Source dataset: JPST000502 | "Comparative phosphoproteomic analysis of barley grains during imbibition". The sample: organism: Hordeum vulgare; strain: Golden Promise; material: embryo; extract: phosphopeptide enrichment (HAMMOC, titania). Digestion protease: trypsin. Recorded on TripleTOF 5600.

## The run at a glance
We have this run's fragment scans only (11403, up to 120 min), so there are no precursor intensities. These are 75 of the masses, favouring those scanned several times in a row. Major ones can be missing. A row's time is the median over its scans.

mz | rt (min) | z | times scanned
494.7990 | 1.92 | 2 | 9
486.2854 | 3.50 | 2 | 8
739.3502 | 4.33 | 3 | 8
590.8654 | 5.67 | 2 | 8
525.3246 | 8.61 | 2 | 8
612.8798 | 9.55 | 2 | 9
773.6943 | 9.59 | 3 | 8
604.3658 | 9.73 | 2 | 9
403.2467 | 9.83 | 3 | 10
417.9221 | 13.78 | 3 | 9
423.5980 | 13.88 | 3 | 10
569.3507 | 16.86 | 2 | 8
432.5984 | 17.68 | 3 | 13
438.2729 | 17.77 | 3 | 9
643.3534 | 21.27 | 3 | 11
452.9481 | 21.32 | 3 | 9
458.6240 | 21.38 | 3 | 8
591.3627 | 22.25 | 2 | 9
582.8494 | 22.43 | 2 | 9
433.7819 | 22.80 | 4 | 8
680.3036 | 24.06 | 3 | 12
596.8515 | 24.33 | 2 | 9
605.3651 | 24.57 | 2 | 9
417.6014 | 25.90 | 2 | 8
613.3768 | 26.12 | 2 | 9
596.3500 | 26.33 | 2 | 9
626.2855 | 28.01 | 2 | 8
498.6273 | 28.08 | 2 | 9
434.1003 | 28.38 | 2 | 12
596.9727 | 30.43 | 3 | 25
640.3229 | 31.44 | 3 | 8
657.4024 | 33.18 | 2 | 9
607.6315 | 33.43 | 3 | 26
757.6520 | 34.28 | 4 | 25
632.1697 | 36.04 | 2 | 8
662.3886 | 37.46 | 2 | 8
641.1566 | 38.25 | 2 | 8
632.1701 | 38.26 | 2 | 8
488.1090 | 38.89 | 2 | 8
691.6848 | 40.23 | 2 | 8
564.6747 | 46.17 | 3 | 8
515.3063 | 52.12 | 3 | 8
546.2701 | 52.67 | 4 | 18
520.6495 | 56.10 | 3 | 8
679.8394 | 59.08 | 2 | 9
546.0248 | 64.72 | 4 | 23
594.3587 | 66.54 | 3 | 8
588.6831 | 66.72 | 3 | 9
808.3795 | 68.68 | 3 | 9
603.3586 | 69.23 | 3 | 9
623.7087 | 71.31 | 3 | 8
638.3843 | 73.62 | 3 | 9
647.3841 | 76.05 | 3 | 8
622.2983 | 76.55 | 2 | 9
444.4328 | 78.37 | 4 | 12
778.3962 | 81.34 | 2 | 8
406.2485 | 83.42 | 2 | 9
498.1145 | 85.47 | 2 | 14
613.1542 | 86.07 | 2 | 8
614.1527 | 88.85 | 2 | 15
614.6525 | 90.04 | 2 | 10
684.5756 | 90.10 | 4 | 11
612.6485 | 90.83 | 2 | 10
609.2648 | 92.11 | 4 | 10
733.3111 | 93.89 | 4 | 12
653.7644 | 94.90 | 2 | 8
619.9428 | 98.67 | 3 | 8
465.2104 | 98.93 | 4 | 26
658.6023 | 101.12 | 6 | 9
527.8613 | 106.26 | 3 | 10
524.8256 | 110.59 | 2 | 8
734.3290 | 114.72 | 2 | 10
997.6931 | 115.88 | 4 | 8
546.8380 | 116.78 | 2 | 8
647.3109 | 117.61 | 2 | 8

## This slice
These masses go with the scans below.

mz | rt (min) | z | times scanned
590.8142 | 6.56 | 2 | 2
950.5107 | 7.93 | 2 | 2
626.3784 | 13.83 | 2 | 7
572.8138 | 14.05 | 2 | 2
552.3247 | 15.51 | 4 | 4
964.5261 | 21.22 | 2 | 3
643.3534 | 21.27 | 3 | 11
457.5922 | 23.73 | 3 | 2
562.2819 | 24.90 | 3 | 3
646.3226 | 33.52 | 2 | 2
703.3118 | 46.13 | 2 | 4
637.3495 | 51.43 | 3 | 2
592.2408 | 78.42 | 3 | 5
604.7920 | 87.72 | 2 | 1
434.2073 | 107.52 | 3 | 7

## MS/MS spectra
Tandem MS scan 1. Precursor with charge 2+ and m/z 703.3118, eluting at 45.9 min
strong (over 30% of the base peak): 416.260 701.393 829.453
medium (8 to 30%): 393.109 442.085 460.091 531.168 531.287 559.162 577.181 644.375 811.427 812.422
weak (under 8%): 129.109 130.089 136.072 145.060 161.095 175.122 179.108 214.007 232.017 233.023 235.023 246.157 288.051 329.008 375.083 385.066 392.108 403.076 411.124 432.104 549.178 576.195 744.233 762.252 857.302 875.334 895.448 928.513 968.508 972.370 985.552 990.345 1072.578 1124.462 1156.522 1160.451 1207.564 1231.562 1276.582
What each peak is: y7 = 701.393 | y5 = 531.287 | y6 = 644.375 | y2 = 246.157 | b7-H2O = 744.233 | y1 = 175.122 | b7 = 762.252 | b11 = 1160.451 | b8 = 875.334
Putative IDs:
1. VT[Phospho]SGS[Phospho]IGLVADAR, 0.55
2. VT[Phospho]S[Phospho]GSIGLVADAR, 0.20
3. VTS[Phospho]GS[Phospho]IGLVADAR, 0.15
The site of the modification is ambiguous.

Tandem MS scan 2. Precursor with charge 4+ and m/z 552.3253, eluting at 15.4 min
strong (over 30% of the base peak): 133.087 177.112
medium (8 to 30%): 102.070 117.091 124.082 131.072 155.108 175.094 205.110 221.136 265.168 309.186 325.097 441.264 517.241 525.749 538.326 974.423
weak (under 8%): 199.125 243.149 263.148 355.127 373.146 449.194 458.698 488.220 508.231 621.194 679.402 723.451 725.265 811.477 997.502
What each peak is: none
Putative IDs: no confident match

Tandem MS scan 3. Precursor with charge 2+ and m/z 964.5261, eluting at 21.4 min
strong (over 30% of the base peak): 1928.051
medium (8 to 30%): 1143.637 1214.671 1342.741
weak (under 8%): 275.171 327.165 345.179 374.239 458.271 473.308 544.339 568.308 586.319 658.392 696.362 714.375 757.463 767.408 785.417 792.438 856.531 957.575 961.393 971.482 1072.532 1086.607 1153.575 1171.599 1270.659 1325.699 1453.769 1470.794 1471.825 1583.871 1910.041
What each peak is: p = 1928.051 | y12 = 1143.637 | y14 = 1342.741 | y13 = 1214.671 | y15 = 1470.794 | y8 = 757.463 | y10 = 957.575 | b8 = 785.417 | y4 = 374.239 | y15-NH3 = 1453.769 | b7 = 714.375 | y3 = 275.171 | y7 = 658.392 | b13 = 1270.659 | y14-NH3 = 1325.699 | b7-H2O = 696.362 | b8-H2O = 767.408 | y16 = 1583.871 | b10 = 971.482 | b6-H2O = 568.308 | y9 = 856.531 | y5 = 473.308 | b4-H2O = 327.165 | b6 = 586.319 | b12-H2O = 1153.575 | b4 = 345.179 | b12 = 1171.599 | b11 = 1072.532 | y11 = 1086.607 | y6 = 544.339 | y16^2+ = 792.438
Putative IDs:
1. TGSVLQQAGETVVNAVVGAK, 0.99

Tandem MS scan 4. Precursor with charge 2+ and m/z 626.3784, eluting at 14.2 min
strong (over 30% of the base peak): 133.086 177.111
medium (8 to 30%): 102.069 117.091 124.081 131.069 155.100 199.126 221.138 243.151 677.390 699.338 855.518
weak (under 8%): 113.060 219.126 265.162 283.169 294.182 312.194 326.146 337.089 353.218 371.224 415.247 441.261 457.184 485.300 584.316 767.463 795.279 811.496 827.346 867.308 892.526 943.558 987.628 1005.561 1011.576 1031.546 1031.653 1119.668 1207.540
What each peak is: none
Putative IDs: no confident match

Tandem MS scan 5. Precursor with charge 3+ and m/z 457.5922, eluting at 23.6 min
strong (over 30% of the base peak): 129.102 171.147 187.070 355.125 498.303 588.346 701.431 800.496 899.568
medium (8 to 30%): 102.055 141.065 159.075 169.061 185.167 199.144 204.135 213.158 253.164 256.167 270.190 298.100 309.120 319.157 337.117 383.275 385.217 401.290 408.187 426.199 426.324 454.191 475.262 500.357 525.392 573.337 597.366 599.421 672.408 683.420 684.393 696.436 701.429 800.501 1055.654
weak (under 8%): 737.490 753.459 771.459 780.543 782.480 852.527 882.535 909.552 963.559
What each peak is: y6 = 701.431 | y8 = 899.568 | y5 = 588.346 | int. LLRN[Deamidated] = 498.303 | b4-H2O = 355.125 | y1-H2O = 129.102 | b2 = 187.070 | a1 = 102.055 | y7 = 800.501 | y2 = 204.135 | b2-H2O = 169.061 | int. GVV = 256.167 | y10 = 1055.654 | int. LRN[Deamidated] = 385.217 | b3-H2O = 298.100 | int. VV = 199.144 | y3 = 319.157 | y4 = 475.262 | int. LR = 270.190 | b5-H2O = 454.191 | int. VL = 213.158 | a2 = 159.075 | int. LLR = 383.275 | y6-NH3 = 684.393 | y8-NH3 = 882.535
Putative IDs:
1. EGEGVVVLLRN[Deamidated]GK, 0.98

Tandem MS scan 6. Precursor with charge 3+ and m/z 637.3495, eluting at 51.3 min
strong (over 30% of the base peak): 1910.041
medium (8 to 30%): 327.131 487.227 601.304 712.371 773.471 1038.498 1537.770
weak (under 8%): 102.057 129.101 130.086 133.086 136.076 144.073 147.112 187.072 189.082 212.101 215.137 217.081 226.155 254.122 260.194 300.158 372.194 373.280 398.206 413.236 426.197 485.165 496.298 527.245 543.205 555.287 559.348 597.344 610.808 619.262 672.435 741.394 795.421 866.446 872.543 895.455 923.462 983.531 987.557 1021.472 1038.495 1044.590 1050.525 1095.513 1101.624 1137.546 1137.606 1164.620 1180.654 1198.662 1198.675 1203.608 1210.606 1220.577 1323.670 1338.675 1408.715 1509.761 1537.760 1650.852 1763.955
What each peak is: b6 = 712.371 | int. PGGD = 327.131 | b4 = 487.227 | y7 = 773.471 | y5 = 559.348 | b16 = 1650.852 | b10 = 1038.495 | y8 = 872.543 | y6 = 672.435 | y2 = 260.194 | y1-H2O = 129.101 | y1 = 147.112 | y11 = 1101.624 | y1-NH3 = 130.086 | int. NRPK = 496.298 | b12-H2O^2+ = 610.808 | b9 = 923.462 | b14 = 1408.715 | y10 = 1044.590 | int. LGEL = 413.236 | int. PGGDV = 426.197 | int. PGG = 212.101 | b10-NH3 = 1021.472 | b17 = 1763.955 | int. PGGDVT = 527.245 | y9 = 987.557 | b2 = 217.081 | b8 = 866.446 | y3 = 373.280 | b15 = 1537.760 | a15 = 1509.761 | b11 = 1137.546 | y12-H2O = 1180.654 | y12 = 1198.662
Putative IDs:
1. DTNRPKPGGDVTLGELLK, 0.99

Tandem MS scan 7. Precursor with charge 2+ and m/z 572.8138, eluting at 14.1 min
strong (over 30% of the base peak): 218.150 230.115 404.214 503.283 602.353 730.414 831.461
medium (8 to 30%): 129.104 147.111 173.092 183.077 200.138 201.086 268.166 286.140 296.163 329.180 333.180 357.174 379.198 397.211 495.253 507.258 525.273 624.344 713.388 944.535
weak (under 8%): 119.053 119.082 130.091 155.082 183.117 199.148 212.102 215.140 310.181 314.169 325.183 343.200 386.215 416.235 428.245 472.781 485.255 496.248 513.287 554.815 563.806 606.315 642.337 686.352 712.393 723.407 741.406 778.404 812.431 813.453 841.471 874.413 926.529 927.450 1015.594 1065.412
What each peak is: y8 = 831.461 | y6 = 602.353 | y5 = 503.283 | y4 = 404.214 | y7 = 730.414 | y2 = 218.150 | int. TQ = 230.115 | y9 = 944.535 | b2 = 201.086 | y7-NH3 = 713.388 | y3 = 333.180 | b4-H2O = 397.211 | b3-H2O = 296.163 | b6-H2O = 624.344 | b5-H2O = 525.273 | a2 = 173.092 | int. TQV = 329.180 | int. VAD = 286.140 | y2-H2O = 200.138 | y1 = 147.111 | y1-H2O = 129.104 | b2-H2O = 183.077 | y8^2+ = 416.235 | int. IT = 215.140 | y8-H2O = 813.453 | int. TQ-H2O = 212.102 | b3 = 314.169 | y9^2+ = 472.781 | y7-H2O = 712.393 | b7-H2O = 723.407 | int. ITQ = 343.200 | b6 = 642.337 | p-H2O^2+ = 563.806 | y9-H2O = 926.529 | b7 = 741.406 | y10 = 1015.594
Putative IDs:
1. EAITQVVADAK, 0.99

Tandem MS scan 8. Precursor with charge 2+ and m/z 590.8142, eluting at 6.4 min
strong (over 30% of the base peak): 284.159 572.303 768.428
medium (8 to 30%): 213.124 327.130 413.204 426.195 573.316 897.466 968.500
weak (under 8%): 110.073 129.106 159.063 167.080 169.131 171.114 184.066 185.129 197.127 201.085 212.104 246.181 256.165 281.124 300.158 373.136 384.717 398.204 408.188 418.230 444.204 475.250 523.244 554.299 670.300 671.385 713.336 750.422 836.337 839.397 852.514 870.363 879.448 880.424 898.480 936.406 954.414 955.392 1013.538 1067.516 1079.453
What each peak is: y8 = 768.428 | y6 = 572.303 | b3 = 284.159 | b2 = 213.124 | int. PGGD = 327.130 | y9 = 897.466 | y10 = 968.500 | int. PGGDV = 426.195 | b4 = 413.204 | y9-H2O = 879.448 | y2 = 246.181 | y5 = 475.250 | y4 = 418.230 | int. AE = 201.085 | a3 = 256.165 | y8^2+ = 384.717 | a2 = 185.129 | int. PGG = 212.104 | int. VA = 171.114 | int. PV = 197.127 | y6-H2O = 554.299 | y8-H2O = 750.422
Putative IDs:
1. [Acetyl]-AVAEPVPGGDVK, 0.99

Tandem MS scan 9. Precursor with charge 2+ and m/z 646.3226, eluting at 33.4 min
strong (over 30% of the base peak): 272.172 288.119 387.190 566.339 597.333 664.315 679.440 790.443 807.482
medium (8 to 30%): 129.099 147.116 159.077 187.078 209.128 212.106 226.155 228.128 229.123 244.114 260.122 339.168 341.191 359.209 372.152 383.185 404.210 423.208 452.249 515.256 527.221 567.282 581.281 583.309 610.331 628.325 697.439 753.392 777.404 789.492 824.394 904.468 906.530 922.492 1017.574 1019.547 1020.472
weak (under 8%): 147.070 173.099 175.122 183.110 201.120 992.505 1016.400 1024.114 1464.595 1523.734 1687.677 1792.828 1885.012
What each peak is: y2 = 272.172 | y5-H3PO4 = 566.339 | p-H3PO4^2+ = 597.333 | y5 = 664.315 | b3 = 288.119 | b4 = 387.190 | y7-H3PO4 = 807.482 | b9-H3PO4 = 922.492 | b6 = 628.325 | a3 = 260.122 | b2 = 159.077 | b5 = 515.256 | b9 = 1020.472 | y3-H3PO4 = 341.191 | b6-H2O = 610.331 | y6 = 777.404 | y9^2+ = 567.282 | b10-H3PO4 = 1019.547 | int. PK = 226.155 | y1 = 175.122
Putative IDs:
1. TGEVQLPKS[Phospho]PR, 0.99

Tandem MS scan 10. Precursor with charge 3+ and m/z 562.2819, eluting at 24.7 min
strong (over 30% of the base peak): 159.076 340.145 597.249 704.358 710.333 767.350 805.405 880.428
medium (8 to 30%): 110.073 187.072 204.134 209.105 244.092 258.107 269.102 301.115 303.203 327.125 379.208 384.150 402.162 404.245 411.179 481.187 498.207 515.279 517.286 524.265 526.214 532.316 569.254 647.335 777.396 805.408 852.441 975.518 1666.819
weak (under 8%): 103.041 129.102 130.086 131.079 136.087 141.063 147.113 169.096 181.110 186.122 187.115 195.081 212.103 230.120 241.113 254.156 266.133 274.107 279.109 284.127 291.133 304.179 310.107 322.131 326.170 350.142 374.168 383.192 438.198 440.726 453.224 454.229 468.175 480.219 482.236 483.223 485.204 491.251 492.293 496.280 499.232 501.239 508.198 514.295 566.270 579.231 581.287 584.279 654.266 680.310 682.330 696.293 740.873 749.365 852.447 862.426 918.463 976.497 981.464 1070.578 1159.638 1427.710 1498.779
What each peak is: y7 = 704.358 | b8 = 767.350 | y8 = 805.405 | b9 = 880.428 | b6 = 597.249 | int. AMH = 340.145 | a2 = 159.076 | b7 = 710.333 | imm H = 110.073 | b5 = 526.214 | y2 = 204.134 | y6 = 647.335 | b2 = 187.072 | b3 = 258.107 | y3 = 303.203 | int. AAMH = 411.179 | y4 = 404.245 | y5 = 532.316 | a6 = 569.254 | y5-NH3 = 515.279 | y10 = 975.518 | a9 = 852.441 | int. HALG = 379.208 | int. DQ = 244.092 | int. HA = 209.105 | int. GDQ = 301.115 | int. TGDQ = 402.162 | y1-H2O = 129.102 | int. HA-CO = 181.110 | b10^2+ = 491.251 | y1 = 147.113 | y1-NH3 = 130.086 | a7 = 682.330 | y15 = 1498.779 | y11-H2O = 1070.578 | b6-H2O = 579.231 | y12 = 1159.638 | b5-H2O = 508.198 | y15-H2O^2+ = 740.873 | b10-H2O^2+ = 482.236 | b9^2+ = 440.726 | y5-H2O = 514.295 | b10 = 981.464 | b9-H2O = 862.426 | y14 = 1427.710
Putative IDs:
1. DAAMHALGLTGDQTVGK, 0.99

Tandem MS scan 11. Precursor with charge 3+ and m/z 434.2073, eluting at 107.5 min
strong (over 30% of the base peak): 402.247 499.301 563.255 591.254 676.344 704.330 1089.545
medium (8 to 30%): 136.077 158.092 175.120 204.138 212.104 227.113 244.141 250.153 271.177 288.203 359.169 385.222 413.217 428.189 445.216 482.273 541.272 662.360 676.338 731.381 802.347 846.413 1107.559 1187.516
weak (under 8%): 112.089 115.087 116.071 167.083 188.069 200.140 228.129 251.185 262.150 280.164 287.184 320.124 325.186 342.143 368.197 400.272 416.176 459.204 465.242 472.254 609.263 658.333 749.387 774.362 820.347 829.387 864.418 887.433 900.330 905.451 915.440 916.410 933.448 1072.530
What each peak is: y4 = 499.301 | y9-H3PO4 = 1089.545 | y3 = 402.247 | b6-H3PO4 = 704.330 | b5-H3PO4 = 541.272 | y1 = 175.120 | y2 = 288.203 | y9 = 1187.516 | int. PN = 212.104 | imm Y = 136.077 | y3-NH3 = 385.222 | y4-NH3 = 482.273 | int. SRD = 359.169 | y6-H3PO4 = 731.381 | y7-H3PO4 = 846.413 | y5 = 662.360 | int. SR = 244.141 | y4^2+ = 250.153 | y1-NH3 = 158.092 | y2-NH3 = 271.177 | b5^2+ = 320.124 | b4 = 472.254 | imm R-NH3 = 112.089 | int. PNL = 325.186 | b8-H3PO4 = 915.440
Putative IDs:
1. ISRDS[Phospho]YPNLR, 0.80
2. IS[Phospho]RDSYPNLR, 0.15
The site of the modification is ambiguous.

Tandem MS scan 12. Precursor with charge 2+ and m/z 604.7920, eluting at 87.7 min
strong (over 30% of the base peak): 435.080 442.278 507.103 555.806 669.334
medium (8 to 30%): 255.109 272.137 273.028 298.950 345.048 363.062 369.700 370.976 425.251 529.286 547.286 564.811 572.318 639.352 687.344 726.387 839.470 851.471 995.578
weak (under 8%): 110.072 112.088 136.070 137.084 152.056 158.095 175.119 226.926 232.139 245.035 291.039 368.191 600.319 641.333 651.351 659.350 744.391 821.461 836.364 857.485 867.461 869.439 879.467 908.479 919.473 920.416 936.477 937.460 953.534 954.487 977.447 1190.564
What each peak is: p-H3PO4^2+ = 555.806 | b7-H3PO4 = 669.334 | y4 = 442.278 | b2-NH3 = 255.109 | y8-H3PO4 = 726.387 | y10-H3PO4 = 995.578 | y9-H3PO4 = 839.470 | y10^2+ = 547.286 | y7-H3PO4 = 639.352 | b2 = 272.137 | a6 = 572.318 | y4-NH3 = 425.251 | b10-H3PO4 = 936.477 | imm R-NH3 = 112.088 | b6 = 600.319 | y1 = 175.119 | b3-NH3 = 368.191 | b9-H3PO4 = 879.467 | y2 = 232.139 | y1-NH3 = 158.095 | b9 = 977.447 | y9 = 937.460 | y9-NH3 = 920.416
Putative IDs:
1. DRLSGAS[Phospho]PLGR, 0.99

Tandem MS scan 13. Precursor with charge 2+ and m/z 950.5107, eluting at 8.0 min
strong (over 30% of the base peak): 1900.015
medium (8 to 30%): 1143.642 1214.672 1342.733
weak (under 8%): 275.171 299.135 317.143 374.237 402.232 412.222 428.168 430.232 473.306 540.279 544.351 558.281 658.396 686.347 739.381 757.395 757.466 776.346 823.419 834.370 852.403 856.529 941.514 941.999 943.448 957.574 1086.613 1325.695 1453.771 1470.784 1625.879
What each peak is: p = 1900.015 | y13 = 1214.672 | y14 = 1342.733 | y12 = 1143.642 | y15 = 1470.784 | y4 = 374.237 | y7 = 658.396 | y8 = 757.466 | y11 = 1086.613 | b8 = 757.395 | b5 = 430.232 | y3 = 275.171 | y9 = 856.529 | b6-H2O = 540.279 | y10 = 957.574 | b6 = 558.281 | p-NH3^2+ = 941.999 | b10 = 943.448 | b7 = 686.347 | b5-H2O = 412.222 | a5 = 402.232 | b4 = 317.143 | y5 = 473.306 | y15-NH3 = 1453.771 | b8-H2O = 739.381 | b4-H2O = 299.135 | b17 = 1625.879 | p-H2O^2+ = 941.514 | y14-NH3 = 1325.695 | y6 = 544.351
Putative IDs:
1. TGSALQQAGETVVNAVVGAK, 0.99

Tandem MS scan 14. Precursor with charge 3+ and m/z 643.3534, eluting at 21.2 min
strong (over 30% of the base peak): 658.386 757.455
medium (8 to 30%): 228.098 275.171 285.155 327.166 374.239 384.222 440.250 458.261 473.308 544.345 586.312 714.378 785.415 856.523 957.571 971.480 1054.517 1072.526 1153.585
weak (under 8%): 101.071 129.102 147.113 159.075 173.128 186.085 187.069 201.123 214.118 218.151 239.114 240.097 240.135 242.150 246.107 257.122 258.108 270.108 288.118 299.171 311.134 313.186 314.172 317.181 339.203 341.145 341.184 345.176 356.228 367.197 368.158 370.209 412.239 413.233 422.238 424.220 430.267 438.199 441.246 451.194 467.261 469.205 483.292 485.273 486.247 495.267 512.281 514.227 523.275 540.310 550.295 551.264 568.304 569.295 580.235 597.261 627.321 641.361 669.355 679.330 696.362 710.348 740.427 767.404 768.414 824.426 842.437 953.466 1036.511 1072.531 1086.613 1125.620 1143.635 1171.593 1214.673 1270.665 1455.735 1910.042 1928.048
The same neutral mass as scan 3, at another charge and at about the same time. The peaks in common include scan 3's y6, y7, y8, y9, y10, y11, y12 and y13.
What each peak is: y8 = 757.455 | y7 = 658.386 | b11-H2O = 1054.517 | y4 = 374.239 | y9 = 856.523 | y3 = 275.171 | b12-H2O = 1153.585 | int. VNA = 285.155 | y10 = 957.571 | b11 = 1072.526 | y6 = 544.345 | b4-H2O = 327.166 | y5 = 473.308 | b10 = 971.480 | b5-H2O = 440.250 | b5 = 458.261 | b3-H2O = 228.098 | b8 = 785.415 | b7 = 714.378 | int. VVNA = 384.222 | y12 = 1143.635 | b7-H2O = 696.362 | b6-H2O = 568.304 | b3 = 246.107 | b4 = 345.176 | b10-H2O = 953.466 | int. GET-H2O = 270.108 | b12 = 1171.593 | int. VN = 214.118 | b15 = 1455.735 | y12-H2O = 1125.620 | b8-H2O = 767.404 | a5 = 430.267 | b9-H2O = 824.426 | b9 = 842.437 | int. LQ = 242.150 | int. AGE-H2O = 240.097 | b2 = 159.075 | int. LQQ = 370.209 | y8-NH3 = 740.427 | b13 = 1270.665 | y7-NH3 = 641.361 | int. QQ = 257.122 | a4 = 317.181 | y1 = 147.113 | p = 1928.048 | y4-H2O = 356.228 | int. GE = 187.069 | y2 = 218.151 | y11 = 1086.613 | int. GET = 288.118 | int. LQQA = 441.246 | y1-H2O = 129.102 | int. VVN = 313.186 | int. NA = 186.085 | y13 = 1214.673 | int. AGE = 258.108 | imm Q = 101.071 | b6-NH3 = 569.295 | y2-NH3 = 201.123
Putative IDs:
1. TGSVLQQAGETVVNAVVGAK, 0.99

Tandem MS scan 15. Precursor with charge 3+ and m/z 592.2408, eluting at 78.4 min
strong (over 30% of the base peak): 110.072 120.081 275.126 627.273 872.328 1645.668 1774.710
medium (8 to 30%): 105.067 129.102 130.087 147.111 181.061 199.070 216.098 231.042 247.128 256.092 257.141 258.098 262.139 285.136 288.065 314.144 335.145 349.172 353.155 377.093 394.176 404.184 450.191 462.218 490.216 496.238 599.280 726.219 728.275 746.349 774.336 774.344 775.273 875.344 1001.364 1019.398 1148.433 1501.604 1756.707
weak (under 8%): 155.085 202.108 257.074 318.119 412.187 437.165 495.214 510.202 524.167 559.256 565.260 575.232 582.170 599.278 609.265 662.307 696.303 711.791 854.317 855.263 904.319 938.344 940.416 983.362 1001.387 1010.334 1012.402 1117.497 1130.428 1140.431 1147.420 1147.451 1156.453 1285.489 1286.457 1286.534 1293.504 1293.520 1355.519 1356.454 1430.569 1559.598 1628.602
What each peak is: p = 1774.710 | imm H = 110.072 | imm F = 120.081 | b5 = 627.273 | b3 = 353.155 | y6 = 1001.364 | b4 = 490.216 | y3 = 349.172 | a6 = 746.349 | b3-H2O = 335.145 | b5^2+ = 314.144 | y4 = 496.238 | a4 = 462.218 | y7 = 1148.433 | b2 = 216.098 | y2 = 262.139 | y1-H2O = 129.102 | y1-NH3 = 130.087 | b6 = 774.344 | y1 = 147.111 | b2-NH3 = 199.070 | y6-H2O = 983.362 | y10 = 1559.598 | a5 = 599.278 | y9^2+ = 711.791 | int. PC[Glutathione]FSD = 855.263 | b5-H2O = 609.265 | y8 = 1285.489 | b11 = 1628.602 | y5 = 904.319 | y7-H2O = 1130.428
Putative IDs:
1. SQHHHFPC[Glutathione]FSDK, 0.90

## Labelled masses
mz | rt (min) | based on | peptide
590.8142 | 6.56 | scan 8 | [Acetyl]-AVAEPVPGGDVK
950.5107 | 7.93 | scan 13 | TGSALQQAGETVVNAVVGAK
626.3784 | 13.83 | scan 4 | unlabelled
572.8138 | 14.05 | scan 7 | EAITQVVADAK
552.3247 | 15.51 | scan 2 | unlabelled
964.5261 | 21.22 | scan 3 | TGSVLQQAGETVVNAVVGAK
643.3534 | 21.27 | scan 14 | TGSVLQQAGETVVNAVVGAK
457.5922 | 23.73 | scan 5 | EGEGVVVLLRN[Deamidated]GK
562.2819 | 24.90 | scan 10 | DAAMHALGLTGDQTVGK
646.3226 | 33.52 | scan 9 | TGEVQLPKS[Phospho]PR
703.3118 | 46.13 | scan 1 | VT[Phospho]SGS[Phospho]IGLVADAR (site uncertain)
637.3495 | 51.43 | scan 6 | DTNRPKPGGDVTLGELLK
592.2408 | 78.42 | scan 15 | SQHHHFPC[Glutathione]FSDK
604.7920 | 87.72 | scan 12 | DRLSGAS[Phospho]PLGR
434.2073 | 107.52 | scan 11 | ISRDS[Phospho]YPNLR (site uncertain)